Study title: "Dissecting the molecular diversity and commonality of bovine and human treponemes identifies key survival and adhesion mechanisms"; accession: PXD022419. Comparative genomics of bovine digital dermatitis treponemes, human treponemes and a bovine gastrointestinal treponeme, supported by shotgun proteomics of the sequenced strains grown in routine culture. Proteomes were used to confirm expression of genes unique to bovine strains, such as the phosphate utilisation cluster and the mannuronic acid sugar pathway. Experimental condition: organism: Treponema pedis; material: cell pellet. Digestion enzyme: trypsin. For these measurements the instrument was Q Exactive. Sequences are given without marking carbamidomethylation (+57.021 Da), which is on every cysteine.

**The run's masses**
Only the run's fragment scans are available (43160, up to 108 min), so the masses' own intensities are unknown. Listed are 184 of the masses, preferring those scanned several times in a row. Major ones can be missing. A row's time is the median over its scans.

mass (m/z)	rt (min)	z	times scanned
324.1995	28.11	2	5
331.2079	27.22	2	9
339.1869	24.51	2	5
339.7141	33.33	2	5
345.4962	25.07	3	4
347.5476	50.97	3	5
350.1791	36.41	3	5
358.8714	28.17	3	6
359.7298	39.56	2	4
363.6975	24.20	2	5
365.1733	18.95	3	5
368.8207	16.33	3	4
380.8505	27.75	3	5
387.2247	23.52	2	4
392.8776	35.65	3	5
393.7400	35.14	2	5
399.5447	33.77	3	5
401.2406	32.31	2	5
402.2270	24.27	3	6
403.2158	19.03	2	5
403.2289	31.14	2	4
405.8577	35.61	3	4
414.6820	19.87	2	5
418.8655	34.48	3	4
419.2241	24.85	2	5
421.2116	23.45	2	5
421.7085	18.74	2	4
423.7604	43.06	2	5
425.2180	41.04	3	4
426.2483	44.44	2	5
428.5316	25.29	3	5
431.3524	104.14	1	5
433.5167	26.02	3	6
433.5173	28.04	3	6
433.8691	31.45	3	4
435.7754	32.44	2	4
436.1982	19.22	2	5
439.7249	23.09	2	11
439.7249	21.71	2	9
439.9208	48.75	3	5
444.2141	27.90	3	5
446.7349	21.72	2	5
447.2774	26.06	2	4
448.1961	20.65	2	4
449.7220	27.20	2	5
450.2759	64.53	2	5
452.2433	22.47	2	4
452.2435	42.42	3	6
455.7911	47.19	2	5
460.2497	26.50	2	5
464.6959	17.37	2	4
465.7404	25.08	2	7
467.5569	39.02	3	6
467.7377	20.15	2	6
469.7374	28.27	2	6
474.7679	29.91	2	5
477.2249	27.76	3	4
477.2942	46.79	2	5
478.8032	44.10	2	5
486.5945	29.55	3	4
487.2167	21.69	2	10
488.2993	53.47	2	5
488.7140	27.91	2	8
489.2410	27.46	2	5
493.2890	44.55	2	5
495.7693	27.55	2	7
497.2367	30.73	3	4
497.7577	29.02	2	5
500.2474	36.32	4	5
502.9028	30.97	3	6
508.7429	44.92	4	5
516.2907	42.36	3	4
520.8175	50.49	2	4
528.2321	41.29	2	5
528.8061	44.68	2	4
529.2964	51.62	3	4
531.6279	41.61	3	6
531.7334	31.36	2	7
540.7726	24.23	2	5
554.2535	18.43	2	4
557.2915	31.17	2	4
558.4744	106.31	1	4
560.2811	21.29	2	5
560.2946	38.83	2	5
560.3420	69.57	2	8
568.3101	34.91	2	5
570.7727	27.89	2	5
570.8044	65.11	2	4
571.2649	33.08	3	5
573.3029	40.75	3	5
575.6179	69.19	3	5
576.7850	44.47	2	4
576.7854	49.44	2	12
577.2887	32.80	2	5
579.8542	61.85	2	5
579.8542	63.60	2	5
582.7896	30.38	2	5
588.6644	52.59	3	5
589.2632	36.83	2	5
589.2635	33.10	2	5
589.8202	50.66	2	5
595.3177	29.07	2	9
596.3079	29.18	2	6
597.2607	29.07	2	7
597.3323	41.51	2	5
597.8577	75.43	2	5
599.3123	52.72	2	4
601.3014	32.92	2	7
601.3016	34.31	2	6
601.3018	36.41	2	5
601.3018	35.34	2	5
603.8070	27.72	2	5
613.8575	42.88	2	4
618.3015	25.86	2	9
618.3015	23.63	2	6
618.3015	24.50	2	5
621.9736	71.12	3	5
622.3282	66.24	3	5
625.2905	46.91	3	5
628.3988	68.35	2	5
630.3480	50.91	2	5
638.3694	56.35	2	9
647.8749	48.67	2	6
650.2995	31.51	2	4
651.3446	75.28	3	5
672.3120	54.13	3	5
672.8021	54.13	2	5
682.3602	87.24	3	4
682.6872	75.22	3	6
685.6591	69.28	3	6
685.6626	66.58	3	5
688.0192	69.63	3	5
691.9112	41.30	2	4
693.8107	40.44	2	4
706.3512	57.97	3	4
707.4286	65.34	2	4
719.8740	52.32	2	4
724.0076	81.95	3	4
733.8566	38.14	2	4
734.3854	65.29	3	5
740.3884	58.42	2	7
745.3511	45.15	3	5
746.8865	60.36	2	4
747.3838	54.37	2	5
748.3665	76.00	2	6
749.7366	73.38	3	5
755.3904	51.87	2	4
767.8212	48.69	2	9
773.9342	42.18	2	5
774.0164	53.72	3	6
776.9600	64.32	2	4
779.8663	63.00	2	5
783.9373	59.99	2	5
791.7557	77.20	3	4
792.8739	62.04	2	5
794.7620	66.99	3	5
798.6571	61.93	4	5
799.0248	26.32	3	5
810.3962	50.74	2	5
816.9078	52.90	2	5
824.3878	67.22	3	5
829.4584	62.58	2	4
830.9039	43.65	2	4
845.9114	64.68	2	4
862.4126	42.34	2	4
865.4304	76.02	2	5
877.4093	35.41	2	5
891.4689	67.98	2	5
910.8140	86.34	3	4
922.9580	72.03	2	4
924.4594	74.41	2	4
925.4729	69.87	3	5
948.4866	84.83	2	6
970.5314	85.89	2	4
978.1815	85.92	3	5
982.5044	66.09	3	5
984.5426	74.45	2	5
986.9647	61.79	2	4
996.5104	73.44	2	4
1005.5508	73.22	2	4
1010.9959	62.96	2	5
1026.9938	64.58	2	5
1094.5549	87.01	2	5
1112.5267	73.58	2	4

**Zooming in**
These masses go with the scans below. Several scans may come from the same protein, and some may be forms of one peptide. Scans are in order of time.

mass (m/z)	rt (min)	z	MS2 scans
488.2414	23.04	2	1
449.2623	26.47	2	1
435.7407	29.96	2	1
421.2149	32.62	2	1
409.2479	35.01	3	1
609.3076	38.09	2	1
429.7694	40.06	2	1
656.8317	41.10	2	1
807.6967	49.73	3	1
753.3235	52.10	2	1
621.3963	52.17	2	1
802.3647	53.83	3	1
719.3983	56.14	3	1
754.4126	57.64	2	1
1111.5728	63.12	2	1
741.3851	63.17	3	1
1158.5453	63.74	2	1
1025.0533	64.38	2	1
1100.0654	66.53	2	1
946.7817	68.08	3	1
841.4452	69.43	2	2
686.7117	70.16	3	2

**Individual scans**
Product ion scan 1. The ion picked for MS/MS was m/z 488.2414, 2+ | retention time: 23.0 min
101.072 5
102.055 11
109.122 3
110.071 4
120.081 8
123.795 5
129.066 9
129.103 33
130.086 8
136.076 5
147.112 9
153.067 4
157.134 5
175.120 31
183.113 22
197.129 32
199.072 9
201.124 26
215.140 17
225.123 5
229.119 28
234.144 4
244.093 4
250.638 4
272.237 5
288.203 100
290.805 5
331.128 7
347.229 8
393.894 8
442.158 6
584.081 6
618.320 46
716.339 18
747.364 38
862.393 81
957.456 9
Interpreted peaks: 175.12 y(1) +R; 288.20 y(2) +L; 618.32 y(5) +SQD; 747.36 y(6) +E; 862.39 y(7) +D; 229.12 b(2) +LD; 201.12 a(2); 244.09 int. QD; 331.13 int. SQD; 101.07 imm(Q); 102.06 imm(E)
Proposed sequence: LDESQDLR (fairly confident, 90%)
Protein: Alpha-2-macroglobulin domain-containing protein (TPE_2584, S6A540, Treponema pedis)

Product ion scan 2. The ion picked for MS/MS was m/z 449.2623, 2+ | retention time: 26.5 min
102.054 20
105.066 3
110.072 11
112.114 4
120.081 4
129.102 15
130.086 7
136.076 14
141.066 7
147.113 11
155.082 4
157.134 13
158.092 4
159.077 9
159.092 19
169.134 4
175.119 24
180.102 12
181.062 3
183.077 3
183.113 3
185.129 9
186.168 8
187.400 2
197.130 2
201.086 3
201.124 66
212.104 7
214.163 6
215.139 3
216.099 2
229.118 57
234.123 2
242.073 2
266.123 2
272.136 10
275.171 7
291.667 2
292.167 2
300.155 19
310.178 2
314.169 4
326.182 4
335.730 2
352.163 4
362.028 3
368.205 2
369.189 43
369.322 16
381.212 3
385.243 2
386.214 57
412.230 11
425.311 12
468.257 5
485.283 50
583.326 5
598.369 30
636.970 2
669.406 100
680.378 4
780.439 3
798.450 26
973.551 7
Interpreted peaks: 175.12 y(1) +R; 386.21 y(3) +PN; 485.28 y(4) +V; 598.37 y(5) +I; 669.41 y(6) +A; 798.45 y(7) +E; 229.12 b(2) +VE; 300.16 b(3) +A; 158.09 y(1)-NH3; 272.14 y(2)-NH3; 368.21 y(3)-H2O; 369.19 y(3)-NH3; 468.26 y(4)-NH3; 780.44 y(7)-H2O; 201.12 a(2); 157.13 int. AI-CO; 169.13 int. VP-CO; 183.08 int. EA-H2O; 185.13 int. AI; 197.13 int. VP; 201.09 int. EA; 212.10 int. PN; 314.17 int. EAI; 102.05 imm(E)
Proposed sequence: VEAIVPNR (confident, 99%)
Protein: Alpha-2-macroglobulin domain-containing protein (TPE_2584, S6A540, Treponema pedis)

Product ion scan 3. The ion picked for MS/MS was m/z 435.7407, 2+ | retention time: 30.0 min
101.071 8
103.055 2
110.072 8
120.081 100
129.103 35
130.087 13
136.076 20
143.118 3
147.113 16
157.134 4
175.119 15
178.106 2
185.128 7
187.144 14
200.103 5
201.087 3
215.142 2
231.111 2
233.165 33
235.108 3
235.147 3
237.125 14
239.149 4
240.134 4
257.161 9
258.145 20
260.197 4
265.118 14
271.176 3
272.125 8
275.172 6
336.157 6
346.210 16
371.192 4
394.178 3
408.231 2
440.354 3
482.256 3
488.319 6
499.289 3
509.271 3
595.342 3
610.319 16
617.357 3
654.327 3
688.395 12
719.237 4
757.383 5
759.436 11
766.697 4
Interpreted peaks: 147.11 y(1) +K; 275.17 y(2) +Q; 346.21 y(3) +A; 509.27 y(4) +Y; 610.32 y(5) +T; 757.38 y(6) +F; 129.10 y(1)-H2O; 130.09 y(1)-NH3; 257.16 y(2)-H2O; 258.15 y(2)-NH3; 233.17 a(2); 200.10 int. AQ; 235.11 int. YA; 237.13 int. TY-CO; 265.12 int. TY; 336.16 int. TYA; 101.07 imm(Q); 120.08 imm(F); 136.08 imm(Y)
Proposed sequence: LFTYAQK (confident, 99%)
Protein: Alpha-2-macroglobulin domain-containing protein (TPE_2584, S6A540, Treponema pedis)

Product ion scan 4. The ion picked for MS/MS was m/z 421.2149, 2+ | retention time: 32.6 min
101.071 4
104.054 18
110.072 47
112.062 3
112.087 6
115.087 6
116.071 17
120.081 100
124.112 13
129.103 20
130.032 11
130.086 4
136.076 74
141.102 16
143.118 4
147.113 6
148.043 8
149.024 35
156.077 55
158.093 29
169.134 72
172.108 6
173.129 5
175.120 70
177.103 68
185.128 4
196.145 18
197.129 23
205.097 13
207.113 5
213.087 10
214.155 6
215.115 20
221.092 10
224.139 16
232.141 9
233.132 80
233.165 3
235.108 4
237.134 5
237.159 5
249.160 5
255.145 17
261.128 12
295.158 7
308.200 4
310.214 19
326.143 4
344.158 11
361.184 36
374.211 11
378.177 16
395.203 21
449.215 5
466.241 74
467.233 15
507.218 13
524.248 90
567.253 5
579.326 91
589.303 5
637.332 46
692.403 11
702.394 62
Interpreted peaks: 175.12 y(1) +R; 361.18 y(3) +GE; 524.25 y(4) +Y; 637.33 y(5) +L; 205.10 b(2) +GF; 158.09 y(1)-NH3; 344.16 y(3)-NH3; 507.22 y(4)-NH3; 177.10 a(2); 112.09 imm(R-NH3); 120.08 imm(F); 136.08 imm(Y)
Proposed sequence: GFLYGER (tentative, 45%) / GFIYGER (tentative, 45%)
Protein: Alpha-2-macroglobulin domain-containing protein (TPE_2584, S6A540, Treponema pedis)
Looks chimeric with: M[Oxidation]LLAYGR, charge 2, m/z 420.23; its peaks: 232.14 y(2); 261.13 b(2); 374.21 b(3); 395.20 y(3); 466.24 y(4); 579.33 y(5)

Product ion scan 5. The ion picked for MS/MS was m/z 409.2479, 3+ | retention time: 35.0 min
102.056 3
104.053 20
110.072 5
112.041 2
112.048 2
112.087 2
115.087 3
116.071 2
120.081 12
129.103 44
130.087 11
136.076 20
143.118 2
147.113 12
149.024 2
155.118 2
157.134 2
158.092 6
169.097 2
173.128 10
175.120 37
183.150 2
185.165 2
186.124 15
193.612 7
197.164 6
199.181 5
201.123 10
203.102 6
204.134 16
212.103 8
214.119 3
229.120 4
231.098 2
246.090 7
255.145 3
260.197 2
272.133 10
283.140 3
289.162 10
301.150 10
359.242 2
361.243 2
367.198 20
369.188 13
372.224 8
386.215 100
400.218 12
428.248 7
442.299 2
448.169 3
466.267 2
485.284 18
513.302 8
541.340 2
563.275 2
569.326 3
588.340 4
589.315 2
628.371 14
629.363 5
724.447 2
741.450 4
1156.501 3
Compared with scan 2, the neutral mass is about 328.21 Da heavier. Recurring here: scan 2's y(1), y(3) and y(4). Moved by the same mass: scan 2's b(3) to 628.37 (b(6) here).
Interpreted peaks: 175.12 y(1) +R; 289.16 y(2) +N; 386.22 y(3) +P; 193.61 y(3)++; 485.28 y(4) +V; 201.12 b(2) +SL; 628.37 b(6); 741.45 b(7) +I; 158.09 y(1)-NH3; 272.13 y(2)-NH3; 369.19 y(3)-NH3; 173.13 a(2); 212.10 int. PN; 229.12 int. VE; 428.25 int. KVEA; 102.06 imm(E); 112.09 imm(R-NH3)
Proposed sequence: SLKVEAIVPNR (confident, 99%)
Protein: Alpha-2-macroglobulin domain-containing protein (TPE_2584, S6A540, Treponema pedis)
Looks chimeric with: KGDVIMNVYGK, charge 3, m/z 408.55; its peaks: 147.11 y(1); 186.12 b(2); 204.13 y(2); 301.15 b(3); 367.20 y(3); 400.22 b(4); 466.27 y(4); 513.30 b(5)

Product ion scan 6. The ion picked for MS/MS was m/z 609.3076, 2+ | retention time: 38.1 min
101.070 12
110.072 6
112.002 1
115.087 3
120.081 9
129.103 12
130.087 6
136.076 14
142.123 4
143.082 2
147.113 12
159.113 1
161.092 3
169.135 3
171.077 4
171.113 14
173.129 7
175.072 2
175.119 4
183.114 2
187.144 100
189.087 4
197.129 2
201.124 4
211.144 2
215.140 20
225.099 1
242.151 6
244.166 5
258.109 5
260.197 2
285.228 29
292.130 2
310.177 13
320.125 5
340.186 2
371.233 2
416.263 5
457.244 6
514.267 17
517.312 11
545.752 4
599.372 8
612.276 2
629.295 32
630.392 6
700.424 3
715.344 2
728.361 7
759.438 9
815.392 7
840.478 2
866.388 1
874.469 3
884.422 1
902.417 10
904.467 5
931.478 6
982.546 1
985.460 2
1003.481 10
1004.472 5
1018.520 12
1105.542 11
Interpreted peaks: 147.11 y(1) +K; 310.18 y(2) +Y; 457.24 y(3) +F; 514.27 y(4) +G; 629.30 y(5) +N[Deamidated]; 728.36 y(6) +V; 815.39 y(7) +S; 902.42 y(8) +S; 1003.48 y(9) +T; 215.14 b(2) +TL; 129.10 y(1)-H2O; 130.09 y(1)-NH3; 884.42 y(8)-H2O; 985.46 y(9)-H2O; 197.13 b(2)-H2O; 187.14 a(2); 161.09 int. TS-CO; 171.08 int. TS-H2O; 175.07 int. SS; 189.09 int. TS; 320.13 int. N[Deamidated]GF; 120.08 imm(F); 136.08 imm(Y)
Proposed sequence: TLTSSVN[Deamidated]GFYK (confident, 99%)
Protein: Alpha-2-macroglobulin domain-containing protein (TPE_2584, S6A540, Treponema pedis)

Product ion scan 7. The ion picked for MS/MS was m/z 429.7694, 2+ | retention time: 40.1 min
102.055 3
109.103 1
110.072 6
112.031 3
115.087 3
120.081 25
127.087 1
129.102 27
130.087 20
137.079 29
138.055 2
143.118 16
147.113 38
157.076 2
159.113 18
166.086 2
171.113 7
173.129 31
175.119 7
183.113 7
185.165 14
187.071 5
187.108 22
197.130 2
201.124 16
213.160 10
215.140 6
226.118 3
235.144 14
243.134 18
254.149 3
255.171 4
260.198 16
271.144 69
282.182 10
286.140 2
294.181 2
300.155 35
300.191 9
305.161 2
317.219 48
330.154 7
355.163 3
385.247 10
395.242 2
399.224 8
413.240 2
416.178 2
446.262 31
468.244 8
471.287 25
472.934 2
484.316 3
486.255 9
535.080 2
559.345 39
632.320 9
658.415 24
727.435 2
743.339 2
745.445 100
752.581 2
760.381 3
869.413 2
Interpreted peaks: 147.11 y(1) +K; 260.20 y(2) +I; 317.22 y(3) +G; 446.26 y(4) +E; 559.35 y(5) +L; 658.42 y(6) +V; 745.45 y(7) +S; 201.12 b(2) +IS; 300.19 b(3) +V; 129.10 y(1)-H2O; 130.09 y(1)-NH3; 727.44 y(7)-H2O; 183.11 b(2)-H2O; 282.18 b(3)-H2O; 173.13 a(2); 143.12 int. GI-CO; 159.11 int. SV-CO; 171.11 int. GI; 185.17 int. VL-CO; 187.07 int. EG; 187.11 int. SV; 213.16 int. VL; 215.14 int. LE-CO; 243.13 int. LE; 300.16 int. LEG; 399.22 int. VLEG; 413.24 int. LEGI; 102.06 imm(E)
Proposed sequence: ISVLEGIK (confident, 99%)
Protein: Alpha-2-macroglobulin domain-containing protein (TPE_2584, S6A540, Treponema pedis)

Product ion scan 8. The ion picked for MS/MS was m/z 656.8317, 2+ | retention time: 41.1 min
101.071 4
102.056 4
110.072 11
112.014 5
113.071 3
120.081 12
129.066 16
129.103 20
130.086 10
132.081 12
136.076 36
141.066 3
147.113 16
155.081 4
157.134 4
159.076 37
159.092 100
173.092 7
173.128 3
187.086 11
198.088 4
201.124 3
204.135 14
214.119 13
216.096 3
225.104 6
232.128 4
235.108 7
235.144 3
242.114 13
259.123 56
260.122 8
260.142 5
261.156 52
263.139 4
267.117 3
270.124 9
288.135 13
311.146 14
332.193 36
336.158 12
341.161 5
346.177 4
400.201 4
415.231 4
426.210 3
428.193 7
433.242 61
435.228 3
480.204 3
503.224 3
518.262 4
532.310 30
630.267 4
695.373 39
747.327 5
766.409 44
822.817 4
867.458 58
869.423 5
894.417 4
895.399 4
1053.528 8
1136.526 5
Interpreted peaks: 147.11 y(1) +K; 204.14 y(2) +G; 261.16 y(3) +G; 332.19 y(4) +A; 433.24 y(5) +T; 532.31 y(6) +V; 695.37 y(7) +Y; 766.41 y(8) +A; 867.46 y(9) +T; 1053.53 y(10) +W; 159.08 b(2) +TG; 260.12 b(3) +T; 129.10 y(1)-H2O; 130.09 y(1)-NH3; 415.23 y(5)-H2O; 518.26 y(10)-H2O++; 141.07 b(2)-H2O; 242.11 b(3)-H2O; 428.19 b(4)-H2O; 232.13 a(3); 101.07 int. AG-CO; 129.07 int. AG; 155.08 int. TA-H2O; 173.09 int. TA; 173.13 int. VT-CO; 201.12 int. VT; 235.11 int. AY; 235.14 int. YV-CO; 260.14 int. TW-CO; 263.14 int. YV; 270.12 int. TW-H2O; 288.14 int. TW; 336.16 int. TAY; 435.23 int. TAYV; 136.08 imm(Y); 159.09 imm(W)
Proposed sequence: TGTWTAYVTAGGK (confident, 99%)
Protein: Alpha-2-macroglobulin domain-containing protein (TPE_2584, S6A540, Treponema pedis)

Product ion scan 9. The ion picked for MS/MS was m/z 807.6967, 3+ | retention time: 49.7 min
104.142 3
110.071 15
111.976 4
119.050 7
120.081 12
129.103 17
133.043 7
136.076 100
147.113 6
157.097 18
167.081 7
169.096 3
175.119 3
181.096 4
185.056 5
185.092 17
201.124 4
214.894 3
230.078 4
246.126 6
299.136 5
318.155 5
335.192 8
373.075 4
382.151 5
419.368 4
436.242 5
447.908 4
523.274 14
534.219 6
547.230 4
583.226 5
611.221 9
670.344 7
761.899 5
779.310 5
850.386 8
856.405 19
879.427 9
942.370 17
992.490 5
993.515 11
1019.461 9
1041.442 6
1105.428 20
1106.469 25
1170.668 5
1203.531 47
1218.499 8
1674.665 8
Interpreted peaks: 147.11 y(1) +K; 335.19 y(3) +TS; 436.24 y(4) +T; 523.27 y(5) +S; 670.34 y(6) +F; 856.41 y(8) +GE; 1019.46 y(9) +Y; 1203.53 y(11) +PS; 230.08 b(2) +DN; 611.22 b(5) +PM[Oxidation]H; 779.31 b(7) +PA; 942.37 b(8) +Y; 1105.43 b(9) +Y; 129.10 y(1)-H2O; 1041.44 b(9)-CH4SO; 299.14 a(3); 583.23 a(5); 157.10 int. PS-CO; 167.08 int. PS-H2O; 169.10 int. PA; 185.09 int. PS; 382.15 int. PM[Oxidation]H; 534.22 int. PSYGE; 110.07 imm(H); 120.08 imm(F); 136.08 imm(Y)
Proposed sequence: DNPM[Oxidation]HPAYYLPSYGEFSTTSK (confident, 99%)
Protein: Alpha-2-macroglobulin domain-containing protein (TPE_2584, S6A540, Treponema pedis)

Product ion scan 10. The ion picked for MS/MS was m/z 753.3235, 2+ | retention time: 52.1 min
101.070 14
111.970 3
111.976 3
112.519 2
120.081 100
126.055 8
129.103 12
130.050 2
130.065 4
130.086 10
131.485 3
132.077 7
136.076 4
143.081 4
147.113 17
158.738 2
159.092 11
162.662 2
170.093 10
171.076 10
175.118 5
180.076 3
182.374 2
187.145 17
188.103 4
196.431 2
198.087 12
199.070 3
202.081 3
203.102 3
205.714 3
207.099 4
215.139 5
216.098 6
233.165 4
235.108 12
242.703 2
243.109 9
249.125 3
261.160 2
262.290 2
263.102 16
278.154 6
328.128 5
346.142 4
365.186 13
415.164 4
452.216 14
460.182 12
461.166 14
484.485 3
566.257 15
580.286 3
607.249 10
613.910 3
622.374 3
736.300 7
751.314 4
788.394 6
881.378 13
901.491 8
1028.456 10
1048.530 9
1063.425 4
Interpreted peaks: 147.11 y(1) +K; 278.15 y(2) +M; 365.19 y(3) +S; 452.22 y(4) +S; 566.26 y(5) +N; 881.38 y(7) +EW; 1028.46 y(8) +F; 216.10 b(2) +QS; 129.10 y(1)-H2O; 130.09 y(1)-NH3; 198.09 b(2)-H2O; 199.07 b(2)-NH3; 346.14 b(3)-NH3; 460.18 b(4)-H2O; 461.17 b(4)-NH3; 607.25 b(5)-H2O; 736.30 b(6)-H2O; 101.07 a(1); 188.10 a(2); 202.08 int. NS; 235.11 int. SF; 263.10 int. FD; 120.08 imm(F); 159.09 imm(W)
Proposed sequence: QSFDFEWNSSMK (confident, 99%)
Protein: Alpha-2-macroglobulin domain-containing protein (TPE_2584, S6A540, Treponema pedis)

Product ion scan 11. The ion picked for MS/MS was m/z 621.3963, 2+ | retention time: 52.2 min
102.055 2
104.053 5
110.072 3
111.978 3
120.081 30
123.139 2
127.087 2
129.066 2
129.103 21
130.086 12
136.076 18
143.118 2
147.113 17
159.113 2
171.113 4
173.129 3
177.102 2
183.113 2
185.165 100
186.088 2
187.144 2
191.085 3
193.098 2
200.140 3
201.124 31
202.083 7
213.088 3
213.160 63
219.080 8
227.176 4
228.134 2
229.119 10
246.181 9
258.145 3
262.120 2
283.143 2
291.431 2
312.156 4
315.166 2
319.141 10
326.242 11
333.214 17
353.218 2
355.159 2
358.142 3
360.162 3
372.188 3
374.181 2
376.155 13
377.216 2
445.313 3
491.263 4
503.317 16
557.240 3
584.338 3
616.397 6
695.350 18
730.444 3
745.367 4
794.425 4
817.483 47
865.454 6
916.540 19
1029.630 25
Interpreted peaks: 147.11 y(1) +K; 246.18 y(2) +V; 333.21 y(3) +S; 503.32 y(5) +GL; 616.40 y(6) +I; 730.44 y(7) +N; 817.48 y(8) +S; 916.54 y(9) +V; 1029.63 y(10) +L; 213.16 b(2) +VI; 326.24 b(3) +L; 129.10 y(1)-H2O; 130.09 y(1)-NH3; 185.17 a(2); 143.12 int. IG-CO; 171.11 int. IG; 173.13 int. LS-CO; 183.11 int. LS-H2O; 200.14 int. NI-CO; 201.12 int. LS; 202.08 int. SN; 227.18 int. IL; 228.13 int. NI; 258.15 int. GLS; 315.17 int. SNI; 372.19 int. SNIG
Proposed sequence: VILVSNIGLSVK (confident, 99%)
Protein: Alpha-2-macroglobulin domain-containing protein (TPE_2584, S6A540, Treponema pedis)
Looks chimeric with: DLM[Oxidation]AVGFNMVK, charge 2, m/z 620.81; its peaks: 229.12 b(2); 376.16 b(3); 491.26 y(4); 695.35 y(6); 794.43 y(7); 865.45 y(8)

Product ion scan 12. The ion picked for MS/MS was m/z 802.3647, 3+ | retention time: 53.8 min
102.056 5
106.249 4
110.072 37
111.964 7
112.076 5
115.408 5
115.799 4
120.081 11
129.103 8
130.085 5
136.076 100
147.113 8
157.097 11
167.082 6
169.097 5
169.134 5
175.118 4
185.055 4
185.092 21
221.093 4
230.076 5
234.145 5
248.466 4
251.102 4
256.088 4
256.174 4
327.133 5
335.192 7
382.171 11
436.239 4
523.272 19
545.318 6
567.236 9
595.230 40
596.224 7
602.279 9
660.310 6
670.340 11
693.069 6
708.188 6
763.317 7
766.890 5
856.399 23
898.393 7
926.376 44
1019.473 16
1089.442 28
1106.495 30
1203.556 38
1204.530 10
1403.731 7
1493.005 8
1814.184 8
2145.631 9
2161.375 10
Relative to scan 9, this peptide measures about 16.00 Da lighter. Recurring here: that scan's y(1), y(3), y(4), y(5), y(6), y(8), y(9) and y(11). Shifted by that mass: that scan's b(5) to 595.23, b(7) to 763.32, b(8) to 926.38, b(9) to 1089.44.
Interpreted peaks: 147.11 y(1) +K; 234.15 y(2) +S; 335.19 y(3) +T; 436.24 y(4) +T; 523.27 y(5) +S; 670.34 y(6) +F; 856.40 y(8) +GE; 1019.47 y(9) +Y; 1106.50 y(10) +S; 1203.56 y(11) +P; 602.28 y(11)++; 230.08 b(2) +DN; 327.13 b(3) +P; 595.23 b(5) +MH; 763.32 b(7) +PA; 926.38 b(8) +Y; 1089.44 b(9) +Y; 129.10 y(1)-H2O; 130.09 y(1)-NH3; 567.24 a(5); 157.10 int. PS-CO; 167.08 int. PS-H2O; 169.10 int. PA; 185.09 int. PS; 221.09 int. YG; 251.10 int. SY; 102.06 imm(E); 110.07 imm(H); 120.08 imm(F); 136.08 imm(Y)
Proposed sequence: DNPMHPAYYLPSYGEFSTTSK (confident, 99%)
Protein: Alpha-2-macroglobulin domain-containing protein (TPE_2584, S6A540, Treponema pedis)

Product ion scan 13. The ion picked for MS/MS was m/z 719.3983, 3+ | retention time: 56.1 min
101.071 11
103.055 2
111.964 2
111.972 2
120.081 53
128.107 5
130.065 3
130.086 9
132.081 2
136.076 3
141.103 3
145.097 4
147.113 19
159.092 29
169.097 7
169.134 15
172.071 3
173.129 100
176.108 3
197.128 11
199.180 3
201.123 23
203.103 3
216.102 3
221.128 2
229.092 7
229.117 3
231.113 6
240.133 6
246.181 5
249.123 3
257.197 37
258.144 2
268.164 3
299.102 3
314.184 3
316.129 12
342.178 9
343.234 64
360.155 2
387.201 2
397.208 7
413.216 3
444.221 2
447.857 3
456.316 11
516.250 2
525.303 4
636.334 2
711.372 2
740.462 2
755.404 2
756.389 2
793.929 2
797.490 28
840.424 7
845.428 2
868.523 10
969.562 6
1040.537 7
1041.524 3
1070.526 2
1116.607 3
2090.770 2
Interpreted peaks: 147.11 y(1) +K; 246.18 y(2) +V; 343.23 y(3) +P; 456.32 y(4) +L; 740.46 y(7) +GNI; 797.49 y(8) +G; 868.52 y(9) +A; 969.56 y(10) +T; 201.12 b(2) +TV; 387.20 b(3) +W; 516.25 b(4) +E; 1040.54 b(9); 130.09 y(1)-NH3; 173.13 a(2); 141.10 int. PA-CO; 169.10 int. PA; 169.13 int. PV-CO; 172.07 int. GN; 197.13 int. PV; 221.13 int. FT-CO; 229.09 int. GGN; 229.12 int. VE; 231.11 int. FT-H2O; 240.13 int. EK-H2O; 249.12 int. FT; 258.14 int. EK; 268.16 int. PAV; 316.13 int. WE; 342.18 int. GGNI; 397.21 int. PAVE; 444.22 int. WEK; 120.08 imm(F); 159.09 imm(W)
Proposed sequence: TVWEKPAVEFTAGGNILPVK (confident, 99%)
Protein: Alpha-2-macroglobulin domain-containing protein (TPE_2584, S6A540, Treponema pedis)

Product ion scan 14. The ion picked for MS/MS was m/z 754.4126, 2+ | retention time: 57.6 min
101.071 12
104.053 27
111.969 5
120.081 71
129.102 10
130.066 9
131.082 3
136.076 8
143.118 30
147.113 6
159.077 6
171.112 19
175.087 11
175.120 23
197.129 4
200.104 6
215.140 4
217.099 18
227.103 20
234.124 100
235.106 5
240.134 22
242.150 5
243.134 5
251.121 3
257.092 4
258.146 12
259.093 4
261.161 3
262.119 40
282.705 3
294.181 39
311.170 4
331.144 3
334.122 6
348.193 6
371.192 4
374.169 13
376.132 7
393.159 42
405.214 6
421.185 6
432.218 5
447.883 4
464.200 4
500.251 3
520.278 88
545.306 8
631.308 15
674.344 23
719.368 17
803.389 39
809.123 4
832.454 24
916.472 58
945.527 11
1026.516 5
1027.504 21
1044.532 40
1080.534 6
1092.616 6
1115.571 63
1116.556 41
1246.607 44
Interpreted peaks: 147.11 y(1) +K; 294.18 y(2) +F; 520.28 y(4) +PE; 719.37 y(6) +AQ; 832.45 y(7) +I; 945.53 y(8) +I; 1092.62 y(9) +F; 171.11 b(2) +GL; 258.15 b(3) +S; 129.10 y(1)-H2O; 405.21 y(3)-H2O; 631.31 y(5)-NH3; 240.13 b(3)-H2O; 311.17 b(4)-H2O; 143.12 a(2); 348.19 int. SFI; 374.17 int. PEF; 101.07 imm(Q); 120.08 imm(F)
Proposed sequence: GLSASFIIAQPEFK (confident, 99%)
Protein: Alpha-2-macroglobulin domain-containing protein (TPE_2584, S6A540, Treponema pedis)
Looks chimeric with: NFMAQLEELQER, charge 2, m/z 754.37; its peaks: 175.12 y(1); 262.12 b(2); 393.16 b(3); 432.22 y(3); 545.31 y(4); 674.34 y(5); 803.39 y(6); 916.47 y(7); 1044.53 y(8); 1115.57 y(9); 1246.61 y(10)

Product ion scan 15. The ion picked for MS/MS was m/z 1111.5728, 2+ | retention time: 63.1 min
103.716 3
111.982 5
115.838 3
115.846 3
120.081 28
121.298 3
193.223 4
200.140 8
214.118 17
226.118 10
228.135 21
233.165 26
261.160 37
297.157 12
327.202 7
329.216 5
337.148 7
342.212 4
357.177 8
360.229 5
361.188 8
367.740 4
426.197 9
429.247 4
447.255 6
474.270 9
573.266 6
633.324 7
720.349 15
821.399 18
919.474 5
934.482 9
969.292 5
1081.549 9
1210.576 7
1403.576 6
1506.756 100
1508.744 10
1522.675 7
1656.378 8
Interpreted peaks: 447.26 y(4); 633.32 y(6) +GE; 720.35 y(7) +S; 821.40 y(8) +T; 934.48 y(9) +L; 1081.55 y(10) +F; 261.16 b(2) +LF; 360.23 b(3) +V; 474.27 b(4) +N; 429.25 y(4)-H2O; 233.17 a(2); 200.14 int. NL-CO; 214.12 int. VN; 226.12 int. PQ; 228.14 int. NL; 297.16 int. PQA; 327.20 int. VNL; 357.18 int. NLE; 361.19 int. FVN; 426.20 int. EPQA; 573.27 int. PQAEF; 120.08 imm(F)
Proposed sequence: LFVNLEPQAEFLTSGENSVK (confident, 99%)
Protein: Alpha-2-macroglobulin domain-containing protein (TPE_2584, S6A540, Treponema pedis)

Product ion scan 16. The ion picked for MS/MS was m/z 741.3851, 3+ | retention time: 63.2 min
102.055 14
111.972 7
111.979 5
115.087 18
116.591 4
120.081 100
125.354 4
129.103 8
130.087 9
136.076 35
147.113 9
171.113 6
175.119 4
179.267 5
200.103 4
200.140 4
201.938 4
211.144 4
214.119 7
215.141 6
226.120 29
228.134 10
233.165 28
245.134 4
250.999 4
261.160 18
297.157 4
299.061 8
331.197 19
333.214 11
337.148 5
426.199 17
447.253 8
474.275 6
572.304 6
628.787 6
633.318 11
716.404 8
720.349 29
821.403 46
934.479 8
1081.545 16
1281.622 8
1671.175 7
The same neutral mass as scan 15, in a different charge state and at about the same time. Recurring here: scan 15's b(2), b(4), y(4), y(6), y(7), y(8), y(9) and y(10).
Interpreted peaks: 147.11 y(1) +K; 333.21 y(3) +SV; 447.25 y(4) +N; 633.32 y(6) +GE; 720.35 y(7) +S; 821.40 y(8) +T; 934.48 y(9) +L; 1081.55 y(10) +F; 1281.62 y(12) +AE; 261.16 b(2) +LF; 474.28 b(4) +VN; 716.40 b(6) +LE; 129.10 y(1)-H2O; 130.09 y(1)-NH3; 233.17 a(2); 200.10 int. QA; 200.14 int. NL-CO; 214.12 int. VN; 215.14 int. LT; 226.12 int. PQ; 228.13 int. NL; 297.16 int. PQA; 426.20 int. EPQA; 102.06 imm(E); 120.08 imm(F)
Proposed sequence: LFVNLEPQAEFLTSGENSVK (confident, 99%)
Protein: Alpha-2-macroglobulin domain-containing protein (TPE_2584, S6A540, Treponema pedis)

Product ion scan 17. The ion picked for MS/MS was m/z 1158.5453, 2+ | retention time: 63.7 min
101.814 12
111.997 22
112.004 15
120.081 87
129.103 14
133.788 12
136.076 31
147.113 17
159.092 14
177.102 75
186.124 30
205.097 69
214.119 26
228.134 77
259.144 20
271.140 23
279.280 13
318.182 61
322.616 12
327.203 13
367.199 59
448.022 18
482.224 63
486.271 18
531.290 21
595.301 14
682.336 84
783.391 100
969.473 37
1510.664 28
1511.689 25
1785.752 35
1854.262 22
Interpreted peaks: 147.11 y(1) +K; 367.20 y(3) +GY; 482.22 y(4) +D; 595.30 y(5) +I; 682.34 y(6) +S; 783.39 y(7) +T; 969.47 y(8) +W; 1510.66 y(13); 205.10 b(2) +GF; 318.18 b(3) +I; 531.29 b(5) +NV; 129.10 y(1)-H2O; 177.10 a(2); 186.12 int. NV-CO; 214.12 int. NV; 228.13 int. IN; 327.20 int. INV; 120.08 imm(F); 136.08 imm(Y); 159.09 imm(W)
Proposed sequence: GFINVTSSGGYTYWTSIDGYK (confident, 99%)
Protein: Alpha-2-macroglobulin domain-containing protein (TPE_2584, S6A540, Treponema pedis)

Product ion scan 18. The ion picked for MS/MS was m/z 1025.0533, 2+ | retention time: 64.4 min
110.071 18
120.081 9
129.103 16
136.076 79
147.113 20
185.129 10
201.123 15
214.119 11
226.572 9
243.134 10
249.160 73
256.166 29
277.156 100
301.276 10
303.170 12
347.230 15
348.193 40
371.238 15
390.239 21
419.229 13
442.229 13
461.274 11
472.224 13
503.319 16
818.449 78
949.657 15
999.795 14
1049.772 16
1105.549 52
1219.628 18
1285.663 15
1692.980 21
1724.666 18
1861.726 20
Interpreted peaks: 147.11 y(1) +K; 347.23 y(3) +TV; 503.32 y(5) +GV; 818.45 y(8) +PMS; 1105.55 y(11) +SAE; 277.16 b(2) +LY; 390.24 b(3) +I; 461.27 b(4) +A; 129.10 y(1)-H2O; 249.16 a(2); 185.13 int. IA; 201.12 int. IS; 214.12 int. AAA; 256.17 int. IAA; 348.19 int. YIA; 419.23 int. YIAA; 472.22 int. PMSGV; 136.08 imm(Y)
Proposed sequence: LYIAAADLISAEPMSGVTVK (fairly confident, 90%)
Protein: Alpha-2-macroglobulin domain-containing protein (TPE_2584, S6A540, Treponema pedis)

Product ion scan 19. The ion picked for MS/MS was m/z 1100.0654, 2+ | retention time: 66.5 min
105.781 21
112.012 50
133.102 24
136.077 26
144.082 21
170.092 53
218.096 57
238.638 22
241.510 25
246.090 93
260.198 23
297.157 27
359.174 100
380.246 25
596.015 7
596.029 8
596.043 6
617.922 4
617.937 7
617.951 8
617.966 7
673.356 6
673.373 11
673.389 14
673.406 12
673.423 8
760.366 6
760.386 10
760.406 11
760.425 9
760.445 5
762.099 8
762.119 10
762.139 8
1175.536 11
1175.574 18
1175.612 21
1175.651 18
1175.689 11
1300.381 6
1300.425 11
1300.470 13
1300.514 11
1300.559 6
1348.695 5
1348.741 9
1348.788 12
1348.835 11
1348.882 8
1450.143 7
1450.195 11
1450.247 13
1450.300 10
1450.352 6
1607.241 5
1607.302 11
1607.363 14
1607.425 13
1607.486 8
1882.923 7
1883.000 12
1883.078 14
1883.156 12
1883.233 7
Interpreted peaks: 260.20 y(2) +LK; 673.39 y(6); 760.43 y(7) +S; 1175.61 y(11); 246.09 b(2) +NM; 359.17 b(3) +L; 218.10 a(2); 136.08 imm(Y)
Proposed sequence: NMLQYFQVNSTISGINELK (fairly confident, 90%)
Protein: Alpha-2-macroglobulin domain-containing protein (TPE_2584, S6A540, Treponema pedis)

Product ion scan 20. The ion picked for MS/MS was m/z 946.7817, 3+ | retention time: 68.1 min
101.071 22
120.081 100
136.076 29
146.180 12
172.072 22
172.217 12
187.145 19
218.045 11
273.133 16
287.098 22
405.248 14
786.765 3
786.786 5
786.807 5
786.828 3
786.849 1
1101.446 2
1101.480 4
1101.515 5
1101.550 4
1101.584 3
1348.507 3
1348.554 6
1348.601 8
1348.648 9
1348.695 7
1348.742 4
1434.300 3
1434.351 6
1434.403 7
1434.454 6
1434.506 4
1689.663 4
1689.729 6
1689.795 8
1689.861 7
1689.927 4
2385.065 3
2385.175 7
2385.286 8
Interpreted peaks: 1348.65 y(12); 172.07 b(2) +NG; 287.10 b(3) +D; 101.07 imm(Q); 120.08 imm(F)
Proposed sequence: NGDFNWITLQSDVLSTSHFEVDGEK (tentative, 60%)
Protein: Alpha-2-macroglobulin domain-containing protein (TPE_2584, S6A540, Treponema pedis), if the peptide is right

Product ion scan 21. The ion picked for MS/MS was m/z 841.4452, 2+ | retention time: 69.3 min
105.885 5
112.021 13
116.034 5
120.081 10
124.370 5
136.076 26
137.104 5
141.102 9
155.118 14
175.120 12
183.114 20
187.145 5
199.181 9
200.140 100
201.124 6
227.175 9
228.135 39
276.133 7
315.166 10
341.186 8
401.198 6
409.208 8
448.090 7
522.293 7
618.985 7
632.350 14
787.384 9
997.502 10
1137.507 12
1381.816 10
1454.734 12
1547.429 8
Interpreted peaks: 409.21 y(3) +FDK; 522.29 y(4) +I; 997.50 y(8); 228.14 b(2) +NI; 315.17 b(3) +S; 200.14 a(2); 183.11 int. IS-H2O; 201.12 int. IS; 276.13 int. FQ; 120.08 imm(F)
Proposed sequence: NISGLTVEAFQIFDK (fairly confident, 90%)
Protein: Alpha-2-macroglobulin domain-containing protein (TPE_2584, S6A540, Treponema pedis)

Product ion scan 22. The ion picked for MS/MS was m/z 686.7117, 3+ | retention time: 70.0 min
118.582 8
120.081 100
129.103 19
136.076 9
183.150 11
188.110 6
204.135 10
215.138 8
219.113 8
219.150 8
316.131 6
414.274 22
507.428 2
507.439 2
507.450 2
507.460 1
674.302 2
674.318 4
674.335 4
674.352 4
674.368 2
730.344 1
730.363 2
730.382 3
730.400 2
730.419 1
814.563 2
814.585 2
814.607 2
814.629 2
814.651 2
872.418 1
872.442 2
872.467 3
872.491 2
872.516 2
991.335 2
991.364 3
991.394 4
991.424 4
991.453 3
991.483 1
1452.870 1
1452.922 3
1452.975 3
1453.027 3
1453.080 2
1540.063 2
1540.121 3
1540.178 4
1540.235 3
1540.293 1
Interpreted peaks: 204.14 y(2) +GK; 414.27 y(4) +PL; 872.47 y(8); 730.38 b(6); 129.10 y(1)-H2O; 215.14 int. TL; 120.08 imm(F)
Proposed sequence: KLPEDFPVIFTLEDPLGK (tentative, 60%)
Protein: Alpha-2-macroglobulin domain-containing protein (TPE_2584, S6A540, Treponema pedis), if the peptide is right

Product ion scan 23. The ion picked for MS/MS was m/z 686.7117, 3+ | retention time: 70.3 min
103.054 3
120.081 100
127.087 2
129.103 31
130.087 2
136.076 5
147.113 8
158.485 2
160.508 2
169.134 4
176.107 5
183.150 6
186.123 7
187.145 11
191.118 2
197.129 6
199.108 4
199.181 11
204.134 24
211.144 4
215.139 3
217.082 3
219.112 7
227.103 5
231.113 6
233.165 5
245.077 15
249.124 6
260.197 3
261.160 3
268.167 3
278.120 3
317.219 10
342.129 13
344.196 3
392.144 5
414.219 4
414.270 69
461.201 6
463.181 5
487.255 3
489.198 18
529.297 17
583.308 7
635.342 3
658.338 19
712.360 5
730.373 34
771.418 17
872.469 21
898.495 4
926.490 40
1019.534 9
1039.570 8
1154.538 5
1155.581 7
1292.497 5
Interpreted peaks: 147.11 y(1) +K; 204.13 y(2) +G; 317.22 y(3) +L; 414.27 y(4) +P; 529.30 y(5) +D; 658.34 y(6) +E; 771.42 y(7) +L; 872.47 y(8) +T; 1019.53 y(9) +F; 583.31 b(5); 730.37 b(6) +F; 414.22 b(7)++ +P; 926.49 b(8) +V; 1039.57 b(9) +I; 129.10 y(1)-H2O; 130.09 y(1)-NH3; 186.12 y(2)-H2O; 712.36 b(6)-H2O; 635.34 b(11)-H2O++; 898.50 a(8); 169.13 int. PV-CO; 183.15 int. LP-CO; 187.15 int. TL-CO; 197.13 int. PV; 199.11 int. PE-CO; 211.14 int. LP; 215.14 int. TL; 217.08 int. ED-CO; 227.10 int. PE; 231.11 int. FT-H2O; 233.17 int. IF-CO; 245.08 int. ED; 249.12 int. FT; 261.16 int. IF; 268.17 int. PLG; 342.13 int. PED; 344.20 int. FPV; 392.14 int. EDF; 489.20 int. PEDF; 120.08 imm(F)
Proposed sequence: KLPEDFPVIFTLEDPLGK (confident, 99%)
Protein: Alpha-2-macroglobulin domain-containing protein (TPE_2584, S6A540, Treponema pedis)

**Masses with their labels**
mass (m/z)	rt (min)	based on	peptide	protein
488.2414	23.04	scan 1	LDESQDLR	Alpha-2-macroglobulin domain-containing protein (S6A540)
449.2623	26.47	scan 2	VEAIVPNR	Alpha-2-macroglobulin domain-containing protein (S6A540)
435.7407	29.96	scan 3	LFTYAQK	Alpha-2-macroglobulin domain-containing protein (S6A540)
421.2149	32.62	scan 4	GFLYGER (I or L uncertain)	Alpha-2-macroglobulin domain-containing protein (S6A540)
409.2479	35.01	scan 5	SLKVEAIVPNR	Alpha-2-macroglobulin domain-containing protein (S6A540)
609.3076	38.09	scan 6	TLTSSVN[Deamidated]GFYK	Alpha-2-macroglobulin domain-containing protein (S6A540)
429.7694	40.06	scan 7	ISVLEGIK	Alpha-2-macroglobulin domain-containing protein (S6A540)
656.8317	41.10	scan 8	TGTWTAYVTAGGK	Alpha-2-macroglobulin domain-containing protein (S6A540)
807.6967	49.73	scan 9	DNPM[Oxidation]HPAYYLPSYGEFSTTSK	Alpha-2-macroglobulin domain-containing protein (S6A540)
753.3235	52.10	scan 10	QSFDFEWNSSMK	Alpha-2-macroglobulin domain-containing protein (S6A540)
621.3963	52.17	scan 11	VILVSNIGLSVK	Alpha-2-macroglobulin domain-containing protein (S6A540)
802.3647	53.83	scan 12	DNPMHPAYYLPSYGEFSTTSK	Alpha-2-macroglobulin domain-containing protein (S6A540)
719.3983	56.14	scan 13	TVWEKPAVEFTAGGNILPVK	Alpha-2-macroglobulin domain-containing protein (S6A540)
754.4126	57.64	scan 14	GLSASFIIAQPEFK	Alpha-2-macroglobulin domain-containing protein (S6A540)
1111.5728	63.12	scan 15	LFVNLEPQAEFLTSGENSVK	Alpha-2-macroglobulin domain-containing protein (S6A540)
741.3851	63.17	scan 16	LFVNLEPQAEFLTSGENSVK	Alpha-2-macroglobulin domain-containing protein (S6A540)
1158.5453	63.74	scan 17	GFINVTSSGGYTYWTSIDGYK	Alpha-2-macroglobulin domain-containing protein (S6A540)
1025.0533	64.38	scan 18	LYIAAADLISAEPMSGVTVK	Alpha-2-macroglobulin domain-containing protein (S6A540)
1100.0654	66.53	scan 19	NMLQYFQVNSTISGINELK	Alpha-2-macroglobulin domain-containing protein (S6A540)
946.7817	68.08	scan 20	NGDFNWITLQSDVLSTSHFEVDGEK (uncertain)	Alpha-2-macroglobulin domain-containing protein (S6A540), if the peptide is right
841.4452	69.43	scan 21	NISGLTVEAFQIFDK	Alpha-2-macroglobulin domain-containing protein (S6A540)
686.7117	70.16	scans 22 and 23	KLPEDFPVIFTLEDPLGK	Alpha-2-macroglobulin domain-containing protein (S6A540)

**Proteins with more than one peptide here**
- Scans 1, 2, 3, 4, 5, 6, 7, 8, 9, 10, 11, 12, 13, 14, 15, 16, 17, 18, 19, 21 and 23: 19 peptides of Alpha-2-macroglobulin domain-containing protein (TPE_2584, S6A540, Treponema pedis). These scans cover residues 131-144, 271-299, 315-322, 339-358, 369-402, 411-422, 507-539, 546-572, 632-638, 659-676, 682-692, 703-715 and 720-750 of its 1869 residues. Scans 20 and 22 may belong here too.